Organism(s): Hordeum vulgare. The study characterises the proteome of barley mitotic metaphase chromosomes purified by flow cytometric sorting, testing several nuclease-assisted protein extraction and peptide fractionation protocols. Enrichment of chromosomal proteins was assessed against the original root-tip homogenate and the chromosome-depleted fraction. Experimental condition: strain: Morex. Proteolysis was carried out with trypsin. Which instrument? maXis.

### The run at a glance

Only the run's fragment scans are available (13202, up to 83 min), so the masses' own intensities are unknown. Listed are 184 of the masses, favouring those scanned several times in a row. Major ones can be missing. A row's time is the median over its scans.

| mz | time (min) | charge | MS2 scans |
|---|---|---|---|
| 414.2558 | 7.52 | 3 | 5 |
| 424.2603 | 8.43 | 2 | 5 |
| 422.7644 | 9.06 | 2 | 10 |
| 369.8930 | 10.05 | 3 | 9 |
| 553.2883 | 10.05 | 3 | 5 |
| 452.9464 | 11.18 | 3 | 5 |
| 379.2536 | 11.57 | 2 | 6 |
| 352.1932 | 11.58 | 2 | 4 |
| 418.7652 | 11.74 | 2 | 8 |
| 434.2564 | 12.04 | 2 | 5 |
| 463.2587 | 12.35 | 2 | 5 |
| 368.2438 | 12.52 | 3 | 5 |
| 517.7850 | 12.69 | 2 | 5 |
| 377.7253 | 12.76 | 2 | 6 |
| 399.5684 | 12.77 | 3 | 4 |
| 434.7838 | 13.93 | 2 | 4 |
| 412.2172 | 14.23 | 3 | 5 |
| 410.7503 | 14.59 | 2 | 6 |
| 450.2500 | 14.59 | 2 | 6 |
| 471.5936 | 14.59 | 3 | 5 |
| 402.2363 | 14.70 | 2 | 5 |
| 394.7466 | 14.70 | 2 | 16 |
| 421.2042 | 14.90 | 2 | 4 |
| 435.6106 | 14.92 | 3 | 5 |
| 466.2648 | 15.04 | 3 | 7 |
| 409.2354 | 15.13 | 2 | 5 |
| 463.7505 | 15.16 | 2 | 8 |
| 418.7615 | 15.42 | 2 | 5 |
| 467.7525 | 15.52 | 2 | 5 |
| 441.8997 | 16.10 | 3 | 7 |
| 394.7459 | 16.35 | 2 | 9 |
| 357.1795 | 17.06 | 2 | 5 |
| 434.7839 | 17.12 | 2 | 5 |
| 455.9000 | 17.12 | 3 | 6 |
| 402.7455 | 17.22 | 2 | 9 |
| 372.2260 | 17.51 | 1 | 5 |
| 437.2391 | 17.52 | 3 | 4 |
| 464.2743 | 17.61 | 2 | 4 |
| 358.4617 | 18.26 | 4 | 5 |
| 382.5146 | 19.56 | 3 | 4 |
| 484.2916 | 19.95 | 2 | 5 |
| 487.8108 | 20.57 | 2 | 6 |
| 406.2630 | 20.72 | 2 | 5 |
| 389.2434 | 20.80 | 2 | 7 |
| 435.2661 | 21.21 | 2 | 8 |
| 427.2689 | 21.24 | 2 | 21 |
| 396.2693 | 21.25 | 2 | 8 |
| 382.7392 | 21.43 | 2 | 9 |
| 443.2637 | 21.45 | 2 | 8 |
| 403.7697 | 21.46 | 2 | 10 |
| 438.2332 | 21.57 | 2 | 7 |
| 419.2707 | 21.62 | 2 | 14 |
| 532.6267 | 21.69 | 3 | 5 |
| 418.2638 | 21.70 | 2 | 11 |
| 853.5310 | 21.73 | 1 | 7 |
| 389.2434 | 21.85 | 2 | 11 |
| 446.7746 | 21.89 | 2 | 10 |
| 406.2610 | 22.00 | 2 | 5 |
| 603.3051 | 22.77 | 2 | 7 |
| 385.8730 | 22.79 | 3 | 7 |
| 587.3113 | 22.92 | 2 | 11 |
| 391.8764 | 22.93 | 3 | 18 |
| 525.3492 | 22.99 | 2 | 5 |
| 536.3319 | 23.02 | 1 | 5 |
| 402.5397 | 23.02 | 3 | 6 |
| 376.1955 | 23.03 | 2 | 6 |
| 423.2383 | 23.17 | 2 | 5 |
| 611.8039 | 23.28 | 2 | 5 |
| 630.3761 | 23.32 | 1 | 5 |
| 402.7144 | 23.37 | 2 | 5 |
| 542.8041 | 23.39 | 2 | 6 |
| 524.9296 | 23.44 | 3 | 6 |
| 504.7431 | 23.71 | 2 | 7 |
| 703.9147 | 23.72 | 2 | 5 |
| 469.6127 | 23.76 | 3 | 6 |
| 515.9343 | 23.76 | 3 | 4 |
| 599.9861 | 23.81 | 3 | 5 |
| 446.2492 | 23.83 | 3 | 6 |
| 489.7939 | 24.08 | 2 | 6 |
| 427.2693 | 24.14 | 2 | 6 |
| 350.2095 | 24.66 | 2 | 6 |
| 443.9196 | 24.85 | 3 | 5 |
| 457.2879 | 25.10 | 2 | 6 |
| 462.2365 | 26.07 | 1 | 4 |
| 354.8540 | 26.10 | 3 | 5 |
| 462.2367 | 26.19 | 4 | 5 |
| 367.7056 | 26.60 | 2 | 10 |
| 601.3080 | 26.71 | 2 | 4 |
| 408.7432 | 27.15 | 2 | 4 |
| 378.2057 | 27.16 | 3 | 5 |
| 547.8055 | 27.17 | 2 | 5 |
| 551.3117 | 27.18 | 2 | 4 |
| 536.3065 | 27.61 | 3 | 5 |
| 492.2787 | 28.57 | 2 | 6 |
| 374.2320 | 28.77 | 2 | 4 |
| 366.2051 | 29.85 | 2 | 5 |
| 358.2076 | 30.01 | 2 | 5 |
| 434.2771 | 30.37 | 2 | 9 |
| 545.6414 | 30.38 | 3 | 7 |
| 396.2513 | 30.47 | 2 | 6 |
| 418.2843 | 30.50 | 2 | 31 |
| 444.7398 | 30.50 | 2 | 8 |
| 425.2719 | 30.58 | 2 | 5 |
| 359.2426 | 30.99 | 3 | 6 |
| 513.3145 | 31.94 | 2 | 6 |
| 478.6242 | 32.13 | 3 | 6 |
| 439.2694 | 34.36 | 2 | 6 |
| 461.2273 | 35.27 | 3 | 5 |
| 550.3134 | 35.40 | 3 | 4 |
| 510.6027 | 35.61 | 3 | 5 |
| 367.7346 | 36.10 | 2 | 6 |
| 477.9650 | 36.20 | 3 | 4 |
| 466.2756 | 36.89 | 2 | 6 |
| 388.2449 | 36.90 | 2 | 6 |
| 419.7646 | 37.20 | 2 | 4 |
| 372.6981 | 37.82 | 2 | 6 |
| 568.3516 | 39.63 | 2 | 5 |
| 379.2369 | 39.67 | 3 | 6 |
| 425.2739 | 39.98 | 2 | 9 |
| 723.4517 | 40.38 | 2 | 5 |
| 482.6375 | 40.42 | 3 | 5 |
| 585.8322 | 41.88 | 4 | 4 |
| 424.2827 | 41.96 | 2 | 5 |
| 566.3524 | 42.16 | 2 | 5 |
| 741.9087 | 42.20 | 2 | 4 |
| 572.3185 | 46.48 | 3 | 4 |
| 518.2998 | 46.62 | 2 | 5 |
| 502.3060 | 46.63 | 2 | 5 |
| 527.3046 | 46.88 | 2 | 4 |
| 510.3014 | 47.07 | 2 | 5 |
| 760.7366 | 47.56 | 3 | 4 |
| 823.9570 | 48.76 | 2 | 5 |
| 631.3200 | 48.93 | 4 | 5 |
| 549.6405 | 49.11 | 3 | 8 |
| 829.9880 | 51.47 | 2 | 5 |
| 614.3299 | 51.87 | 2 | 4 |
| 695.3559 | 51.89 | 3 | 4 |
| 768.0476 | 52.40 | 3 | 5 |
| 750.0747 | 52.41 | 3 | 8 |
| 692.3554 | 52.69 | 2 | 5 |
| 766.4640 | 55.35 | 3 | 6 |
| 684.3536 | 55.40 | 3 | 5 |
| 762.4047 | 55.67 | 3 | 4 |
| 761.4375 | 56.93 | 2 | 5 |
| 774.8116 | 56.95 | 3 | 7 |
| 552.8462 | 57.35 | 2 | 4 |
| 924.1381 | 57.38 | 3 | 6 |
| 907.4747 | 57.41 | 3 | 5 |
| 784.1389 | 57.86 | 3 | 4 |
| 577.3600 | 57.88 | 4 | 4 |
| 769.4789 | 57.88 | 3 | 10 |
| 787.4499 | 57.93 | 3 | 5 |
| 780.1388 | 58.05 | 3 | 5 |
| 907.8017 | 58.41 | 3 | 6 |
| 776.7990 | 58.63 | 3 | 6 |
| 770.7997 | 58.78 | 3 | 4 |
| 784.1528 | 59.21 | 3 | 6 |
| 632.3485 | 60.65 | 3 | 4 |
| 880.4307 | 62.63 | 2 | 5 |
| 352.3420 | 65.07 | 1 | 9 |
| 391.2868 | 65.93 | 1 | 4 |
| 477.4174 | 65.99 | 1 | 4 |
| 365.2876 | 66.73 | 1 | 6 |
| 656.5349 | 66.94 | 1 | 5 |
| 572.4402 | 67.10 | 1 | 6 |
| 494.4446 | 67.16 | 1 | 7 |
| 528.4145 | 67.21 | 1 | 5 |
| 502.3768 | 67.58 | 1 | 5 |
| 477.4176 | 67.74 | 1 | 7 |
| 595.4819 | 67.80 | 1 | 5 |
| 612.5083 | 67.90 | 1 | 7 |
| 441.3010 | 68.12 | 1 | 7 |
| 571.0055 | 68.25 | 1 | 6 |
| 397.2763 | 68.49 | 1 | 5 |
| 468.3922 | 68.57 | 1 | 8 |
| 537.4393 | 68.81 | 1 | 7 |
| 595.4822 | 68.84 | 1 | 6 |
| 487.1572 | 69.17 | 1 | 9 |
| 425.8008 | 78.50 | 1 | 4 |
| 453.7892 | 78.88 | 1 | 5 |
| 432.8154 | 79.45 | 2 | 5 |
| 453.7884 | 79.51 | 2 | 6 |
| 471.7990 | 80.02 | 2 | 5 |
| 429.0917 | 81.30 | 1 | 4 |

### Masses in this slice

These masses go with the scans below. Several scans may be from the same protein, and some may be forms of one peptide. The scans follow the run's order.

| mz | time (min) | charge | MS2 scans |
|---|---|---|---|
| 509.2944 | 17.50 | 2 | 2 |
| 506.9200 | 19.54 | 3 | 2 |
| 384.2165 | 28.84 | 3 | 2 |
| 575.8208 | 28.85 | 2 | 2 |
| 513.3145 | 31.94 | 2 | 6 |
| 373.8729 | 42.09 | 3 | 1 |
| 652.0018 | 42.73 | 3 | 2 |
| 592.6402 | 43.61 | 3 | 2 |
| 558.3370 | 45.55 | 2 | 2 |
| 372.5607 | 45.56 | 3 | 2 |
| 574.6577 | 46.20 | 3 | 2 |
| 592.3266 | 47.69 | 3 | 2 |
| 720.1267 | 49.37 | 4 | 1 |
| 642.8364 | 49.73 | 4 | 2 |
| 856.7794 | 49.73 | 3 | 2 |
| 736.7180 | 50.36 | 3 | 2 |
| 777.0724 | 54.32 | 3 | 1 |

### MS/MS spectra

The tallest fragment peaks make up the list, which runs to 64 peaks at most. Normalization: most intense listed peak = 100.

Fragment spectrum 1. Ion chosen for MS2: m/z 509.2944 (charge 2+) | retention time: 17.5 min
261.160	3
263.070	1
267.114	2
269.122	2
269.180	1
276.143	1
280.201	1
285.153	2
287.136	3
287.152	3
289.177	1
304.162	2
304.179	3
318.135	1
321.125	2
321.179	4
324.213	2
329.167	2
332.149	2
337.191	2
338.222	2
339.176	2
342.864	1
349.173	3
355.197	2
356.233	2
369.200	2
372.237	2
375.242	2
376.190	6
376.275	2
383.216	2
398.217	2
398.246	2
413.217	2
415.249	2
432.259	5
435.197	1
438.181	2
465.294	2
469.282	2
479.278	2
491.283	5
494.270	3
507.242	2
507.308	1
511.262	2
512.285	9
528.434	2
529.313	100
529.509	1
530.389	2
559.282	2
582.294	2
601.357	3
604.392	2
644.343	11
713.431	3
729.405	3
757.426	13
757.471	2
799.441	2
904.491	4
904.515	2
Assignments:
304.162,y(2)
432.259,y(3)
529.313,y(4)
644.343,y(5)
757.426,y(6)
904.491,y(7)
261.160,b(2)
287.136,y(2)-NH3
512.285,y(4)-NH3
356.233,b(3)-H2O
337.191,internal PKE-H2O
355.197,internal PKE
376.190,internal FLD
Sequence: IFLDPKER, secure
Source protein: a variant or close relative of Small ribosomal subunit protein eS7 (RPS7, Q949H0)

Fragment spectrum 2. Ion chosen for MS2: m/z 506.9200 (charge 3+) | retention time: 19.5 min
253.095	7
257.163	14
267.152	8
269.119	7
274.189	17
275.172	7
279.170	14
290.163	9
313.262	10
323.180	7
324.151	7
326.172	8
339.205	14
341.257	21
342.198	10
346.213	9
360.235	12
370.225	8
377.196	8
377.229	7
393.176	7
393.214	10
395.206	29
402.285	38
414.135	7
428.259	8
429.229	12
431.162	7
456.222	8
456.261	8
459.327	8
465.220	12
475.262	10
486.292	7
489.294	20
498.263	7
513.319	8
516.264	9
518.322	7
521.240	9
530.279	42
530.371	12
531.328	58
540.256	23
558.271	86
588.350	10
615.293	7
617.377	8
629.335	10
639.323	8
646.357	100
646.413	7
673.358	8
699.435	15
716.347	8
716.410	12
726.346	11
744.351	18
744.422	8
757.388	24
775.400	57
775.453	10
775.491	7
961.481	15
Assignments:
274.189,y(2)
402.285,y(3)
531.328,y(4)
646.357,y(5)
775.400,y(6)
961.481,y(7)
395.206,b(4)
558.271,b(5)
744.351,b(6)
257.163,y(2)-NH3
513.319,y(4)-H2O
629.335,y(5)-NH3
757.388,y(6)-H2O
377.196,b(4)-H2O
540.256,b(5)-H2O
726.346,b(6)-H2O
530.279,a(5)
431.162,internal WED
Sequence: HSLGYWEDEKVR, secure
Source protein: Succinate dehydrogenase [ubiquinone] flavoprotein subunit, mitochondrial (F2E611)

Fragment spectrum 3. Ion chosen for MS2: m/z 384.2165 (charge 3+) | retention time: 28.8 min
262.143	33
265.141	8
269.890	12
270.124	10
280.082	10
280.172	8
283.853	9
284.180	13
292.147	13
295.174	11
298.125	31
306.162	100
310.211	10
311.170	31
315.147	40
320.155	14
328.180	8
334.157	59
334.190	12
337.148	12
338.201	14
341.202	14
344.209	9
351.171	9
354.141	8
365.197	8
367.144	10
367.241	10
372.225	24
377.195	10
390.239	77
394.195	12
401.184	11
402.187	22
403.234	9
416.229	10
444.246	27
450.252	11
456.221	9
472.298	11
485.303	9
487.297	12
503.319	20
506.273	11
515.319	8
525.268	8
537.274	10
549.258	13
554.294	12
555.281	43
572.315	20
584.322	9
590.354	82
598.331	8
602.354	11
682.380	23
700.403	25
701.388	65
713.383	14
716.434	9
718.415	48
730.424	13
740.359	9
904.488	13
Assignments:
262.143,y(2)
390.239,y(3)
503.319,y(4)
590.354,y(5)
718.415,y(6)
904.488,y(7)
372.225,y(3)-H2O
485.303,y(4)-H2O
700.403,y(6)-H2O
701.388,y(6)-NH3
444.246,y(7)-NH3 2+
Sequence: VFWQSIKDK, secure
Source protein: Isocitrate dehydrogenase [NADP] (LOC123443997, A0A8I6XZL8)

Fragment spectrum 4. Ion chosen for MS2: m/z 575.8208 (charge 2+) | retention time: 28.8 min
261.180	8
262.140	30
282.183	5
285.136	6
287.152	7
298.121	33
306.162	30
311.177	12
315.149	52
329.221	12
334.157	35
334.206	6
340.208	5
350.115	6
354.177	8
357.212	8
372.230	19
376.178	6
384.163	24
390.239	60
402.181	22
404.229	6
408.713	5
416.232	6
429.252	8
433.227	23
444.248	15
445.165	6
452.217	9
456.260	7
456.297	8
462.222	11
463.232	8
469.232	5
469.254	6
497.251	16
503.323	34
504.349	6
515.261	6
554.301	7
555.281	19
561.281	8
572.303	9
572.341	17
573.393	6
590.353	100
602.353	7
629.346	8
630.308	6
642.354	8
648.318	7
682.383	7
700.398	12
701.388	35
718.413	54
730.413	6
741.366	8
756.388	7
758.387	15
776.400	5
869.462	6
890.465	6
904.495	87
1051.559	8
Same neutral mass as scan 3, at another charge and at about the same time. Recurring here: scan 3's y(2), y(3), y(4), y(5), y(6) and y(7).
Assignments:
262.140,y(2)
390.239,y(3)
503.323,y(4)
590.353,y(5)
718.413,y(6)
904.495,y(7)
1051.559,y(8)
433.227,b(3)
561.281,b(4)
648.318,b(5)
372.230,y(3)-H2O
572.341,y(5)-H2O
700.398,y(6)-H2O
701.388,y(6)-NH3
630.308,b(5)-H2O
287.152,internal WQ-CO
306.162,internal FW-CO
315.149,internal WQ
329.221,internal SIK
334.157,internal FW
402.181,internal WQS
444.248,internal SIKD
515.261,internal WQSI
Sequence: VFWQSIKDK, secure
Source protein: Isocitrate dehydrogenase [NADP] (LOC123443997, A0A8I6XZL8)

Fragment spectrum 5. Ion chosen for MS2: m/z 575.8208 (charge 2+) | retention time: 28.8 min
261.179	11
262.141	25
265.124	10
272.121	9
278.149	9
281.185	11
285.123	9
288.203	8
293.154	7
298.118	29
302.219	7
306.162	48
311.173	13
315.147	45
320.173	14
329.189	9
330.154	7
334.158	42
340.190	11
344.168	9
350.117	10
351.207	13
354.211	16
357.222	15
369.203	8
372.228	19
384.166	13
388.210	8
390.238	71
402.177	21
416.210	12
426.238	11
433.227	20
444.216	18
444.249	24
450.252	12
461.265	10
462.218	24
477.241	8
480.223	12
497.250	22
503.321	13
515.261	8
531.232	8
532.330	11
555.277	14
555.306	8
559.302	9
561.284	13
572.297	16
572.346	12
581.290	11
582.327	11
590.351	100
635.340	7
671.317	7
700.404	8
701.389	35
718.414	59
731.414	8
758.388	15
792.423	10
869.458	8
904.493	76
The same precursor as scan 4 and at about the same time. Recurring here: that scan's b(3), b(4), y(2), y(3), y(4), y(5), y(6) and y(7).
Assignments:
262.141,y(2)
390.238,y(3)
503.321,y(4)
590.351,y(5)
718.414,y(6)
904.493,y(7)
433.227,b(3)
561.284,b(4)
372.228,y(3)-H2O
572.346,y(5)-H2O
700.404,y(6)-H2O
701.389,y(6)-NH3
384.166,internal WQS-H2O
402.177,internal WQS
444.249,internal SIKD
462.218,internal FWQ
515.261,internal WQSI
Sequence: VFWQSIKDK, secure
Source protein: Isocitrate dehydrogenase [NADP] (LOC123443997, A0A8I6XZL8)

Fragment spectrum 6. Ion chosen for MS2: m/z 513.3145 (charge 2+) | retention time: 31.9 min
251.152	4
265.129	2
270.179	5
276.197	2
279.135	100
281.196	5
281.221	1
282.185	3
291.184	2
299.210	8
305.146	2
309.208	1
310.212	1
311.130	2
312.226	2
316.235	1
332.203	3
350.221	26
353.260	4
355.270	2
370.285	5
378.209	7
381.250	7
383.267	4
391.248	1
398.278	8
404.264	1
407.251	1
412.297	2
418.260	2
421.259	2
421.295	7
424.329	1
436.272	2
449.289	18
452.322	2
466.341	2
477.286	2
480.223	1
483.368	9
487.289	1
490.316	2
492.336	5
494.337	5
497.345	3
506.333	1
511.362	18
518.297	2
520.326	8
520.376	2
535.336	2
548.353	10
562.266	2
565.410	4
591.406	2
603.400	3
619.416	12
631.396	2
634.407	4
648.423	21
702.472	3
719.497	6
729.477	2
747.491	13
Assignments:
279.135,y(2)
378.209,y(3)
299.210,b(3)
398.278,b(4)
511.362,b(5)
648.423,b(6)
747.491,b(7)
281.196,b(3)-H2O
282.185,b(3)-NH3
381.250,b(4)-NH3
494.337,b(5)-NH3
631.396,b(6)-NH3
729.477,b(7)-H2O
370.285,a(4)
483.368,a(5)
719.497,a(7)
251.152,internal IH
350.221,internal VIH
383.267,internal AVVI
449.289,internal VVIH
Sequence: KAVVIHVPY, probable
Source protein: Small ribosomal subunit protein eS7 (RPS7, Q949H0)

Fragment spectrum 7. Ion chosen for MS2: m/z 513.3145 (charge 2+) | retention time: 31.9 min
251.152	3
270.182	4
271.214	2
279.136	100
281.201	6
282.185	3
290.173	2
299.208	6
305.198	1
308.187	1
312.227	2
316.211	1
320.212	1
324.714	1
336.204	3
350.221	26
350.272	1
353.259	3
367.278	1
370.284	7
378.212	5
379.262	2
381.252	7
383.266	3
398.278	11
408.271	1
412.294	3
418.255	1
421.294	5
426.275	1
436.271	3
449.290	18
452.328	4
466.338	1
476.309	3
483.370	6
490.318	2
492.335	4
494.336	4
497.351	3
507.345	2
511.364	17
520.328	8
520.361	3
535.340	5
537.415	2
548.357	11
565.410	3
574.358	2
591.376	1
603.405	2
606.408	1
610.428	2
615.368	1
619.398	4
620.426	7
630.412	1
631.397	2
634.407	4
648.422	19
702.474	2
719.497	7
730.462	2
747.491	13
Same precursor as scan 6 and at about the same time. Recurring here: that scan's b(3), b(4), b(5), b(6), b(7) and y(2).
Assignments:
279.136,y(2)
299.208,b(3)
398.278,b(4)
511.364,b(5)
648.422,b(6)
324.714,b(6) 2+
747.491,b(7)
281.201,b(3)-H2O
282.185,b(3)-NH3
381.252,b(4)-NH3
494.336,b(5)-NH3
630.412,b(6)-H2O
631.397,b(6)-NH3
730.462,b(7)-NH3
271.214,a(3)
370.284,a(4)
483.370,a(5)
620.426,a(6)
719.497,a(7)
251.152,internal IH
270.182,internal AVV
312.227,internal VVI
350.221,internal VIH
383.266,internal AVVI
449.290,internal VVIH
Sequence: KAVVIHVPY, probable
Source protein: Small ribosomal subunit protein eS7 (RPS7, Q949H0)

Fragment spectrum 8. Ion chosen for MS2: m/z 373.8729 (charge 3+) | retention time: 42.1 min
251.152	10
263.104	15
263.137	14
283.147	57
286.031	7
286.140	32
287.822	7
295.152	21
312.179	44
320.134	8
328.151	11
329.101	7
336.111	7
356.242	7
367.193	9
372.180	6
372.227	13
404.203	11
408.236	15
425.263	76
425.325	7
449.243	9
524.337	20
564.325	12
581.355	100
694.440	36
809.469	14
Assignments:
312.179,y(2)
425.263,y(3)
524.337,y(4)
581.355,y(5)
694.440,y(6)
809.469,y(7)
295.152,y(2)-NH3
408.236,y(3)-NH3
564.325,y(5)-NH3
283.147,a(2)
251.152,internal LH
263.104,internal FD
286.140,internal DLG
Sequence: YFDLGVLHR, secure
Source protein: Isocitrate dehydrogenase [NADP] (LOC123443997, A0A8I6XZL8)

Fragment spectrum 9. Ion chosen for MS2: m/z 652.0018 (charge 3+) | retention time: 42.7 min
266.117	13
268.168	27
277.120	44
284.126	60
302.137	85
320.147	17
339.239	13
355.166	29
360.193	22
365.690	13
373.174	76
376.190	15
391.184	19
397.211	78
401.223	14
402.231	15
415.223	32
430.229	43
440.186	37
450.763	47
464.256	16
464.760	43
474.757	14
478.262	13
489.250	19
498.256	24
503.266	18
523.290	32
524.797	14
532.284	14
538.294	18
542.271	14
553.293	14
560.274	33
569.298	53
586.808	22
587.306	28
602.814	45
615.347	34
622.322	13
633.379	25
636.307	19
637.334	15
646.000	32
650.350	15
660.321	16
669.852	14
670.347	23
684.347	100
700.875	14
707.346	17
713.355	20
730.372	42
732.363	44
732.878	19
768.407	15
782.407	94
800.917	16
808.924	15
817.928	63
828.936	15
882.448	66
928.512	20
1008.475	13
Assignments:
320.147,y(3)
391.184,y(4)
587.306,y(6)
430.229,b(3)
615.347,b(5)
730.372,b(6)
365.690,b(6) 2+
415.223,b(7) 2+
928.512,b(8)
464.760,b(8) 2+
538.294,b(9) 2+
602.814,b(10) 2+
684.347,b(11) 2+
732.878,b(12) 2+
782.407,b(13) 2+
817.928,b(14) 2+
882.448,b(15) 2+
302.137,y(3)-H2O
373.174,y(4)-H2O
569.298,y(6)-H2O
732.363,y(7)-H2O
1008.475,y(9)-H2O
713.355,b(6)-NH3
808.924,b(14)-H2O 2+
402.231,a(3)
646.000,precursor-H2O 3+
268.168,internal PVA
277.120,internal FE
360.193,internal YPV
376.190,internal VFE
397.211,internal PVAE
440.186,internal FEY
498.256,internal PVAET
Sequence: RLC[+57.0215]GKDVVFEYPVAETA, secure
Source protein: Small ribosomal subunit protein eS7 (RPS7, Q949H0)

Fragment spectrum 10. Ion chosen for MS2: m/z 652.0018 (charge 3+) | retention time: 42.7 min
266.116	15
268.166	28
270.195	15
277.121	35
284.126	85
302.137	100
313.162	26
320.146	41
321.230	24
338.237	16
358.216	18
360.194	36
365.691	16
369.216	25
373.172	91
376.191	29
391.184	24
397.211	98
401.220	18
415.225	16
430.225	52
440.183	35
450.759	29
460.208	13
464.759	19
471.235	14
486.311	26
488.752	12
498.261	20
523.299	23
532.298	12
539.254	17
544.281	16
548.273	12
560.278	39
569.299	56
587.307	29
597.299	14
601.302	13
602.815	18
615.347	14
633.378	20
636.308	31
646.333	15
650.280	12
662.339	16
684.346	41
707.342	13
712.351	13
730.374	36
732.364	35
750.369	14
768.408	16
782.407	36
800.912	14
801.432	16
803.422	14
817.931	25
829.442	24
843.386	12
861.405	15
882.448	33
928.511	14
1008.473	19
Same precursor as scan 9 and at about the same time. Recurring here: scan 9's b(10) 2+, b(11) 2+, b(13) 2+, b(14) 2+, b(15) 2+, y(3), y(4) and y(6).
Assignments:
320.146,y(3)
391.184,y(4)
587.307,y(6)
750.369,y(7)
270.195,b(2)
430.225,b(3)
615.347,b(5)
730.374,b(6)
365.691,b(6) 2+
829.442,b(7)
415.225,b(7) 2+
928.511,b(8)
464.759,b(8) 2+
602.815,b(10) 2+
684.346,b(11) 2+
782.407,b(13) 2+
817.931,b(14) 2+
882.448,b(15) 2+
302.137,y(3)-H2O
373.172,y(4)-H2O
569.299,y(6)-H2O
732.364,y(7)-H2O
861.405,y(8)-H2O
1008.473,y(9)-H2O
712.351,b(6)-H2O
646.333,precursor-NH3 3+
268.166,internal PVA
277.121,internal FE
360.194,internal YPV
376.191,internal VFE
397.211,internal PVAE
440.183,internal FEY
498.261,internal PVAET
539.254,internal VFEY
Sequence: RLC[+57.0215]GKDVVFEYPVAETA, secure
Source protein: Small ribosomal subunit protein eS7 (RPS7, Q949H0)

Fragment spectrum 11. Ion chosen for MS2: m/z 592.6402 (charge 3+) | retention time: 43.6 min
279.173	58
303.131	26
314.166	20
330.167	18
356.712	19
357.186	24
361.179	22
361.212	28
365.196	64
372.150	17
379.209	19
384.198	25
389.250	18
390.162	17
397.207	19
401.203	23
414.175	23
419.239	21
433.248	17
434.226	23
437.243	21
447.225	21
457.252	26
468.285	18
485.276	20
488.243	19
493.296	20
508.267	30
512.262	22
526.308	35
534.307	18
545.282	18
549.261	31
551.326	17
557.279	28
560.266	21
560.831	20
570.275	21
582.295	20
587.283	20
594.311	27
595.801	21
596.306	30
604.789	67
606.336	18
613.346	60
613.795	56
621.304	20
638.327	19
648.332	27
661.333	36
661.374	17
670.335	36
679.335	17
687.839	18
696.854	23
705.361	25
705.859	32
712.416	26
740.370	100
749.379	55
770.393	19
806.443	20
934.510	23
Assignments:
279.173,y(2)
437.243,y(4)
770.393,y(15) 2+
365.196,b(3)
493.296,b(4)
570.275,b(11) 2+
613.795,b(12) 2+
670.335,b(13) 2+
705.859,b(14) 2+
749.379,b(15) 2+
419.239,y(4)-H2O
604.789,b(12)-H2O 2+
661.333,b(13)-H2O 2+
696.854,b(14)-H2O 2+
740.370,b(15)-H2O 2+
303.131,internal STN
390.162,internal STNS
Sequence: VHQKGGETSTNSIASIF, secure
Source protein: Isocitrate dehydrogenase [NADP] (LOC123443997, A0A8I6XZL8)

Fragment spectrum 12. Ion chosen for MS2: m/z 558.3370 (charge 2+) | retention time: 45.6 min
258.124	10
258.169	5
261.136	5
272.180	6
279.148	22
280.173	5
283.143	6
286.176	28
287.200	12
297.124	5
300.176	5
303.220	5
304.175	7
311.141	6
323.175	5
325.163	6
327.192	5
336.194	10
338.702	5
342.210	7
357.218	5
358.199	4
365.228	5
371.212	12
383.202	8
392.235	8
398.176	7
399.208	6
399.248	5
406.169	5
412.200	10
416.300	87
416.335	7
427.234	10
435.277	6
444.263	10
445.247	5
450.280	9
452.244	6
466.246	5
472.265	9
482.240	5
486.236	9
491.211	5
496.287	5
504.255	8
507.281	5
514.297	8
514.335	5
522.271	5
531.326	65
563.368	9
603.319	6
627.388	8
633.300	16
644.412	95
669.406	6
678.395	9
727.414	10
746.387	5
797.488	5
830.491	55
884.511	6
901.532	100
Assignments:
416.300,y(3)
531.326,y(4)
644.412,y(5)
830.491,y(6)
901.532,y(7)
286.176,b(3)
472.265,b(4)
514.297,y(4)-NH3
627.388,y(5)-NH3
884.511,y(7)-NH3
444.263,a(4)
258.124,internal AW
371.212,internal IAW
486.236,internal AWLD
Sequence: TIAWLDKLR, secure
Source protein: Succinate dehydrogenase [ubiquinone] flavoprotein subunit, mitochondrial (F2E611)

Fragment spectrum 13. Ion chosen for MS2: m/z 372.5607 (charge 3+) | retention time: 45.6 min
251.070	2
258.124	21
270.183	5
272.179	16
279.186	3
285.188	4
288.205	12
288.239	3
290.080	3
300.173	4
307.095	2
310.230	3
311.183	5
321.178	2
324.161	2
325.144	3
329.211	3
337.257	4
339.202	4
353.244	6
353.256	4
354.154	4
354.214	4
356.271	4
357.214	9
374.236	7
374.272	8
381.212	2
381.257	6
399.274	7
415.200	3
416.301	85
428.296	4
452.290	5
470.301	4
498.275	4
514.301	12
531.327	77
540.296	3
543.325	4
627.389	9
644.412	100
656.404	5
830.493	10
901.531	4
The same neutral mass as scan 12, at another charge and at about the same time. Recurring here: that scan's y(3), y(4), y(5), y(6) and y(7).
Assignments:
288.205,y(2)
416.301,y(3)
531.327,y(4)
644.412,y(5)
830.493,y(6)
901.531,y(7)
399.274,y(3)-NH3
514.301,y(4)-NH3
627.389,y(5)-NH3
258.124,internal AW
272.179,internal WL-CO
300.173,internal WL
357.214,internal LDK
415.200,internal WLD
470.301,internal LDKL
Sequence: TIAWLDKLR, secure
Source protein: Succinate dehydrogenase [ubiquinone] flavoprotein subunit, mitochondrial (F2E611)

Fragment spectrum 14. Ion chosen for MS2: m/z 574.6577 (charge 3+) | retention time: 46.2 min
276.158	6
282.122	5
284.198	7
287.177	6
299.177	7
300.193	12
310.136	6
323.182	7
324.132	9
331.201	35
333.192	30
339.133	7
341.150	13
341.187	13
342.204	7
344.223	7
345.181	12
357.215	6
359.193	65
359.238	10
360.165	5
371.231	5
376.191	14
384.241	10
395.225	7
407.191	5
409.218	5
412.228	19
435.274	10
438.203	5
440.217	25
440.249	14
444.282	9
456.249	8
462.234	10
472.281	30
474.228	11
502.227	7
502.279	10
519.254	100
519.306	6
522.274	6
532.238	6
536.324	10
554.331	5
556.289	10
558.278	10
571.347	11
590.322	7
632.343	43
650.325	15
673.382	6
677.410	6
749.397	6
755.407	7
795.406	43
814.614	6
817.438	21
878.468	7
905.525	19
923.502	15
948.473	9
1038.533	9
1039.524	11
Assignments:
333.192,y(3)
462.234,y(4)
519.254,y(5)
632.343,y(6)
795.406,y(7)
923.502,y(8)
1038.533,y(9)
755.407,y(14) 2+
300.193,b(3)
571.347,b(6)
502.227,y(5)-NH3
440.249,b(5)-H2O
342.204,internal IID
345.181,internal VSSA
357.215,internal IDK
359.193,internal SSAI
Sequence: IVSSAIIDKYIGESAR, secure
Source protein: AAA+ ATPase domain-containing protein (LOC123407431, A0A8I6Z6L6)

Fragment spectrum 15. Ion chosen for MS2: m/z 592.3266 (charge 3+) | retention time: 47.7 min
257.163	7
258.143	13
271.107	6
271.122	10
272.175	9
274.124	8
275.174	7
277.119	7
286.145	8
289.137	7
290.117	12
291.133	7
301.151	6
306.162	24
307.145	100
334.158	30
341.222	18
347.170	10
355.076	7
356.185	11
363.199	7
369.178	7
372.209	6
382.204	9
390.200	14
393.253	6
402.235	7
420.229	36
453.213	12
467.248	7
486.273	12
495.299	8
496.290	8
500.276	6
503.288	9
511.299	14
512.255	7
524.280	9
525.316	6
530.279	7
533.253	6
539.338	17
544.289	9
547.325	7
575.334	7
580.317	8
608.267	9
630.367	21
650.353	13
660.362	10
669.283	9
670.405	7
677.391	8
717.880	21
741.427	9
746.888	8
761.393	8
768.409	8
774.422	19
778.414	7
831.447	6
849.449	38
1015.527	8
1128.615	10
Assignments:
307.145,y(2)
420.229,y(3)
630.367,y(5)
660.362,y(11) 2+
717.880,y(12) 2+
774.422,y(13) 2+
341.222,b(3)
290.117,y(2)-NH3
500.276,b(9)-NH3 2+
496.290,internal REPI
530.279,internal FREP
Sequence: NIIN[+0.9840]GTVFREPIIC[+57.0215]K, uncertain / NILN[+0.9840]GTVFREPIIC[+57.0215]K, uncertain
Source protein: Isocitrate dehydrogenase [NADP] (LOC123443997, A0A8I6XZL8)

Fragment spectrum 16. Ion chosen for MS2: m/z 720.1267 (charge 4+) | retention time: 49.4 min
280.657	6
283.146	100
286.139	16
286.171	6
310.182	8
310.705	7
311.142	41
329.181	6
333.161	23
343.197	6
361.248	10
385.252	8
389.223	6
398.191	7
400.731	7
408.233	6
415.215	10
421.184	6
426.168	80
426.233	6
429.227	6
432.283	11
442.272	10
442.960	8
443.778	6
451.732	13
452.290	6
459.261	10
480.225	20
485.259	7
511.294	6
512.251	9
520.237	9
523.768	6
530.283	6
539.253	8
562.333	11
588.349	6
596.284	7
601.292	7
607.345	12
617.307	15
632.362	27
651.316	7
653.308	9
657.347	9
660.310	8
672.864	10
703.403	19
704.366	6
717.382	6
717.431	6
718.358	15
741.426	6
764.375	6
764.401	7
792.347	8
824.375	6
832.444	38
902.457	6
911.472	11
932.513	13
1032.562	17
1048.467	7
Assignments:
361.248,y(3)
432.283,y(4)
632.362,y(6)
703.403,y(7)
832.444,y(8)
1032.562,y(10)
311.142,b(2)
426.168,b(3)
539.253,b(4)
343.197,y(7)-H2O 2+
283.146,a(2)
286.139,internal DLG
Sequence: YFDLGVLHRDATDDKVTVEAAEATLK, probable
Source protein: Isocitrate dehydrogenase [NADP] (LOC123443997, A0A8I6XZL8)

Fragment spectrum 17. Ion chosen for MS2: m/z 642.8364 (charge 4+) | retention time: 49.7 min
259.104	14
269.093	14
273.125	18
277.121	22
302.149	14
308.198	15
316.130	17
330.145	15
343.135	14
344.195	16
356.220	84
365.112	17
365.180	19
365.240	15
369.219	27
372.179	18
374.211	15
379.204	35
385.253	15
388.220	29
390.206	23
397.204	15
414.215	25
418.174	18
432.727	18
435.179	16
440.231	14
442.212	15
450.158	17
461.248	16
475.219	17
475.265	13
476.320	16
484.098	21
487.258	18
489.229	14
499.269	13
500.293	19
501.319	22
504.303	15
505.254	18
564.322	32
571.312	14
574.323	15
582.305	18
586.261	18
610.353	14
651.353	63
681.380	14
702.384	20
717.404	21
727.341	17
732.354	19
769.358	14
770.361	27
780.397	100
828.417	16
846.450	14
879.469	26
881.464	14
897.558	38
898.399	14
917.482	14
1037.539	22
Assignments:
379.204,y(3)
564.322,y(5)
651.353,y(6)
780.397,y(7)
879.469,y(8)
440.231,y(8) 2+
1037.539,y(10)
356.220,b(3)
574.323,b(5)
702.384,b(6)
372.179,internal LEE
390.206,internal LEF
475.265,internal FAQK
Sequence: LLEFAQKLEEAC[+57.0215]VGTVESGKMTK, probable
Source protein: Isocitrate dehydrogenase [NADP] (LOC123443997, A0A8I6XZL8)

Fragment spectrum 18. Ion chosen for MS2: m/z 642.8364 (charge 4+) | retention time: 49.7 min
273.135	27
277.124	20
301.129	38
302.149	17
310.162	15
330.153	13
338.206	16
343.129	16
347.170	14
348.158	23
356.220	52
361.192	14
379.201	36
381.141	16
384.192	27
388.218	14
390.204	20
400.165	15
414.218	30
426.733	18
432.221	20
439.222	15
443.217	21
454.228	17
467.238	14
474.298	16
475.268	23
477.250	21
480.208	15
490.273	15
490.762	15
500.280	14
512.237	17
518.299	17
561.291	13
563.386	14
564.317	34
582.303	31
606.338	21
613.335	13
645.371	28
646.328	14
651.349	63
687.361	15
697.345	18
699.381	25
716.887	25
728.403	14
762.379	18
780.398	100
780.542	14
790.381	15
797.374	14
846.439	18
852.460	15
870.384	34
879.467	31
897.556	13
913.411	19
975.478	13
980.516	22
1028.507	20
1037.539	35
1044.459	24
The same precursor as scan 17 and at about the same time. Shared peaks include that scan's b(3), y(3), y(5), y(6), y(7), y(8) and y(10).
Assignments:
379.201,y(3)
564.317,y(5)
651.349,y(6)
780.398,y(7)
879.467,y(8)
980.516,y(9)
490.762,y(9) 2+
1037.539,y(10)
356.220,b(3)
361.192,y(3)-H2O
490.273,y(4)-NH3
338.206,b(3)-H2O
348.158,internal EFA
390.204,internal LEF
443.217,internal LEEA
475.268,internal FAQK
Sequence: LLEFAQKLEEAC[+57.0215]VGTVESGKMTK, probable
Source protein: Isocitrate dehydrogenase [NADP] (LOC123443997, A0A8I6XZL8)

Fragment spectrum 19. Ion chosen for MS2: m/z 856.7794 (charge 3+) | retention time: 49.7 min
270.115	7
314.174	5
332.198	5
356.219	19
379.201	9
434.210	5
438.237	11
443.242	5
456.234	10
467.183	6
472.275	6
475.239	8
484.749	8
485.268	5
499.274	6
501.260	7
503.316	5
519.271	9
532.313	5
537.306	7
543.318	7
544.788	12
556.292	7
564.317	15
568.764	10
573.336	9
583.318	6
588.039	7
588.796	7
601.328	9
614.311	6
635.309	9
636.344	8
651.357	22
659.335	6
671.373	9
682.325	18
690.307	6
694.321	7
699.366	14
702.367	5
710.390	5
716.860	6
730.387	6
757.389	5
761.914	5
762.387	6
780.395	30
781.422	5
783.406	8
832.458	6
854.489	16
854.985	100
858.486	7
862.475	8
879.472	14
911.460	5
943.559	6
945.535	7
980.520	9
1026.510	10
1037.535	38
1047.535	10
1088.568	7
The same neutral mass as scan 17, at another charge and at about the same time. Shared peaks include scan 17's b(3), y(3), y(5), y(6), y(7), y(8) and y(10).
Assignments:
379.201,y(3)
564.317,y(5)
651.357,y(6)
780.395,y(7)
879.472,y(8)
980.520,y(9)
1037.535,y(10)
519.271,y(10) 2+
356.219,b(3)
943.559,b(8)
472.275,b(8) 2+
601.328,b(10) 2+
716.860,b(12) 2+
762.387,y(7)-H2O
485.268,b(4)-H2O
757.389,b(13)-H2O 2+
Sequence: LLEFAQKLEEAC[+57.0215]VGTVESGKMTK, secure
Source protein: Isocitrate dehydrogenase [NADP] (LOC123443997, A0A8I6XZL8)

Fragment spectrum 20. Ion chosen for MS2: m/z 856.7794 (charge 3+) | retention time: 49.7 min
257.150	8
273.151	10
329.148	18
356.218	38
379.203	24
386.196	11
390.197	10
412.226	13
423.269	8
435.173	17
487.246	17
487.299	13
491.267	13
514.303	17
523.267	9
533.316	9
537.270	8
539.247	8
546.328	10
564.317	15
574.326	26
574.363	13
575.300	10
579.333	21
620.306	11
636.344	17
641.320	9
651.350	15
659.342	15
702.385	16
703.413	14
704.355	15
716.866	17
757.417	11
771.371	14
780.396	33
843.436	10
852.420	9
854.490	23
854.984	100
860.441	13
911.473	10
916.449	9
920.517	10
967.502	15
The same precursor as scan 19 and at about the same time. Shared peaks include scan 19's b(3), b(12) 2+, y(3), y(5), y(6) and y(7).
Assignments:
379.203,y(3)
564.317,y(5)
651.350,y(6)
780.396,y(7)
356.218,b(3)
574.326,b(5)
702.385,b(6)
716.866,b(12) 2+
546.328,a(5)
Sequence: LLEFAQKLEEAC[+57.0215]VGTVESGKMTK, probable
Source protein: Isocitrate dehydrogenase [NADP] (LOC123443997, A0A8I6XZL8)

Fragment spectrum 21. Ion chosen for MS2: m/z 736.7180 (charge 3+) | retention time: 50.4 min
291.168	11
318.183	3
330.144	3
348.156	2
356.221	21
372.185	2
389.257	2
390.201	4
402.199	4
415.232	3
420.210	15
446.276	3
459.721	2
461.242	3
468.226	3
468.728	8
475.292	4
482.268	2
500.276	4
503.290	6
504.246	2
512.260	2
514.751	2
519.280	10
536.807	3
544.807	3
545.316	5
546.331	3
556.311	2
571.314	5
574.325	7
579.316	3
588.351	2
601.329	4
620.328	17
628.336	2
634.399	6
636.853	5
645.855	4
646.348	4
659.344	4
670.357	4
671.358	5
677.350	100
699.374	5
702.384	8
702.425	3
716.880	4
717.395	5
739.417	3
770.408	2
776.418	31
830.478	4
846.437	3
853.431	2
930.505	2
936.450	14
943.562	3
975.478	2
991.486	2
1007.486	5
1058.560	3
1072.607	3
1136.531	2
Compared with scan 19, the neutral mass is about 360.18 Da lighter. Shared peaks include scan 19's b(3), b(8) and b(10) 2+. Moved by the same mass: that scan's y(6) to 291.168 (y(3) here), y(7) to 420.210 (y(4) here), y(8) to 519.280 (y(5) here), y(9) to 620.328 (y(6) here), y(10) to 677.350 (y(7) here).
Assignments:
291.168,y(3)
420.210,y(4)
519.280,y(5)
620.328,y(6)
677.350,y(7)
776.418,y(8)
936.450,y(9)
468.728,y(9) 2+
1007.486,y(10)
504.246,y(10) 2+
1136.531,y(11)
853.431,y(16) 2+
991.486,y(18) 2+
356.221,b(3)
503.290,b(4)
574.325,b(5)
702.384,b(6)
830.478,b(7)
943.562,b(8)
1072.607,b(9)
536.807,b(9) 2+
601.329,b(10) 2+
636.853,b(11) 2+
402.199,y(4)-H2O
659.344,y(7)-H2O
459.721,y(9)-H2O 2+
556.311,b(5)-H2O
628.336,b(11)-NH3 2+
475.292,a(4)
546.331,a(5)
330.144,internal EFA-H2O
348.156,internal EFA
390.201,internal LEF
461.242,internal LEFA
500.276,internal KLEE
Sequence: LLEFAQKLEEAC[+57.0215]VGTVESGK, secure
Source protein: Isocitrate dehydrogenase [NADP] (LOC123443997, A0A8I6XZL8)

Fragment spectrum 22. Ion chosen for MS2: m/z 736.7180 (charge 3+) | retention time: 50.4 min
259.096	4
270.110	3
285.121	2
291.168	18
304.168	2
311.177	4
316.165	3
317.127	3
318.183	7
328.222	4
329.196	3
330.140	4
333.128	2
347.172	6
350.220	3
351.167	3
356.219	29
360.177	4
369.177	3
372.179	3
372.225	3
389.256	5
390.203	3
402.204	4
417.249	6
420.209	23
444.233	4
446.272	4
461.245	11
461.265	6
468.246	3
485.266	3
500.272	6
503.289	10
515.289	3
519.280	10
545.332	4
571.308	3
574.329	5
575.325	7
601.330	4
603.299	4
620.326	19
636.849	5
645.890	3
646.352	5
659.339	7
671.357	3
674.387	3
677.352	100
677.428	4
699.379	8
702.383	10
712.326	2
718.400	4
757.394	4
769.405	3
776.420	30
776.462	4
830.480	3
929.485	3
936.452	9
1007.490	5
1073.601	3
Same precursor as scan 21 and at about the same time. Recurring here: scan 21's y(3), y(4), y(5), y(6), y(7), y(8), y(9) and y(10).
Assignments:
291.168,y(3)
420.209,y(4)
519.280,y(5)
620.326,y(6)
677.352,y(7)
776.420,y(8)
936.452,y(9)
1007.490,y(10)
356.219,b(3)
503.289,b(4)
574.329,b(5)
702.383,b(6)
830.480,b(7)
601.330,b(10) 2+
636.849,b(11) 2+
402.204,y(4)-H2O
603.299,y(6)-NH3
659.339,y(7)-H2O
757.394,b(13)-H2O 2+
328.222,a(3)
674.387,a(6)
259.096,internal EE
317.127,internal C[+57.0215]VG
347.172,internal FAQ
372.179,internal LEE
390.203,internal LEF
461.245,internal LEFA
500.272,internal KLEE
Sequence: LLEFAQKLEEAC[+57.0215]VGTVESGK, secure
Source protein: Isocitrate dehydrogenase [NADP] (LOC123443997, A0A8I6XZL8)

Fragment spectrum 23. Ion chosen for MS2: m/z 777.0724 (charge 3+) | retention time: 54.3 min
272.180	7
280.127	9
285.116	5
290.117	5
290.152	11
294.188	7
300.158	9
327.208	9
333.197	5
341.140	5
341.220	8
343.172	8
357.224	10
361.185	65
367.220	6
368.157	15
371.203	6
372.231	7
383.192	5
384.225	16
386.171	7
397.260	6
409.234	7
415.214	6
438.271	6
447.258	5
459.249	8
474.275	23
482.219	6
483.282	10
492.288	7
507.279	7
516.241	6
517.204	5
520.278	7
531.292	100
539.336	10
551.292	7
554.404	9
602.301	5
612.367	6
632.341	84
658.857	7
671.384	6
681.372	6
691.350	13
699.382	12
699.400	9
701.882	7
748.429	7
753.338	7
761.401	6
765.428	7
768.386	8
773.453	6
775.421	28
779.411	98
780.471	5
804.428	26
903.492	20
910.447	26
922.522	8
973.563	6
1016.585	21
Assignments:
290.152,y(2)
361.185,y(3)
474.275,y(4)
531.292,y(5)
632.341,y(6)
779.411,y(7)
910.447,y(8)
520.278,b(4)
691.350,b(6)
804.428,b(7)
903.492,b(8)
1016.585,b(9)
343.172,y(3)-H2O
761.401,y(7)-H2O
701.882,b(14)-NH3 2+
492.288,a(4)
300.158,internal IAD
384.225,internal GNIV
Sequence: KDLYGNIVLSGGTTMFTGIADR, secure
Source protein: Predicted protein (LOC123447531, F2CRK3)

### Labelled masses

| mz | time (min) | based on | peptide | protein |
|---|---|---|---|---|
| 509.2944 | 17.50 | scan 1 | IFLDPKER | a variant or close relative of RPS7 |
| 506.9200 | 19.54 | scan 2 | HSLGYWEDEKVR | Succinate dehydrogenase [ubiquinone] flavoprotein subunit, mitochondrial (F2E611) |
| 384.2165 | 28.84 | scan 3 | VFWQSIKDK | Isocitrate dehydrogenase [NADP] (A0A8I6XZL8) |
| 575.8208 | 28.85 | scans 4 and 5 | VFWQSIKDK | Isocitrate dehydrogenase [NADP] (A0A8I6XZL8) |
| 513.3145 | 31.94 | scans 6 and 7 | KAVVIHVPY | RPS7 |
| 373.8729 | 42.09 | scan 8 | YFDLGVLHR | Isocitrate dehydrogenase [NADP] (A0A8I6XZL8) |
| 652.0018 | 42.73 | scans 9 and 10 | RLC[+57.0215]GKDVVFEYPVAETA | RPS7 |
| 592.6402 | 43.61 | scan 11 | VHQKGGETSTNSIASIF | Isocitrate dehydrogenase [NADP] (A0A8I6XZL8) |
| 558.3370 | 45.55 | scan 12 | TIAWLDKLR | Succinate dehydrogenase [ubiquinone] flavoprotein subunit, mitochondrial (F2E611) |
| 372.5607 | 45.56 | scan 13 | TIAWLDKLR | Succinate dehydrogenase [ubiquinone] flavoprotein subunit, mitochondrial (F2E611) |
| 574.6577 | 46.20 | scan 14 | IVSSAIIDKYIGESAR | AAA+ ATPase domain-containing protein (A0A8I6Z6L6) |
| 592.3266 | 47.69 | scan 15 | NIIN[+0.9840]GTVFREPIIC[+57.0215]K (I or L uncertain) | Isocitrate dehydrogenase [NADP] (A0A8I6XZL8) |
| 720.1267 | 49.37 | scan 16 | YFDLGVLHRDATDDKVTVEAAEATLK | Isocitrate dehydrogenase [NADP] (A0A8I6XZL8) |
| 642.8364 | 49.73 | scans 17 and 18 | LLEFAQKLEEAC[+57.0215]VGTVESGKMTK | Isocitrate dehydrogenase [NADP] (A0A8I6XZL8) |
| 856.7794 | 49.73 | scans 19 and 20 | LLEFAQKLEEAC[+57.0215]VGTVESGKMTK | Isocitrate dehydrogenase [NADP] (A0A8I6XZL8) |
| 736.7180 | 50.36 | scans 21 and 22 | LLEFAQKLEEAC[+57.0215]VGTVESGK | Isocitrate dehydrogenase [NADP] (A0A8I6XZL8) |
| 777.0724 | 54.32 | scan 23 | KDLYGNIVLSGGTTMFTGIADR | Predicted protein (F2CRK3) |

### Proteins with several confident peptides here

- Scans 1, 6, 7, 9 and 10: 3 peptides of Small ribosomal subunit protein eS7 (RPS7, Q949H0) or of its close relatives.
- Scans 2, 12 and 13: 2 peptides of Succinate dehydrogenase [ubiquinone] flavoprotein subunit, mitochondrial (F2E611). These scans cover residues 469-477 and 585-596 of its 621 residues.
- Scans 3, 4, 5, 8, 11, 15, 16, 17, 18, 19, 20, 21 and 22: 7 peptides of Isocitrate dehydrogenase [NADP] (LOC123443997, A0A8I6XZL8). These scans cover residues 87-95, 107-132, 167-181, 382-398 and 416-438 of its 473 residues.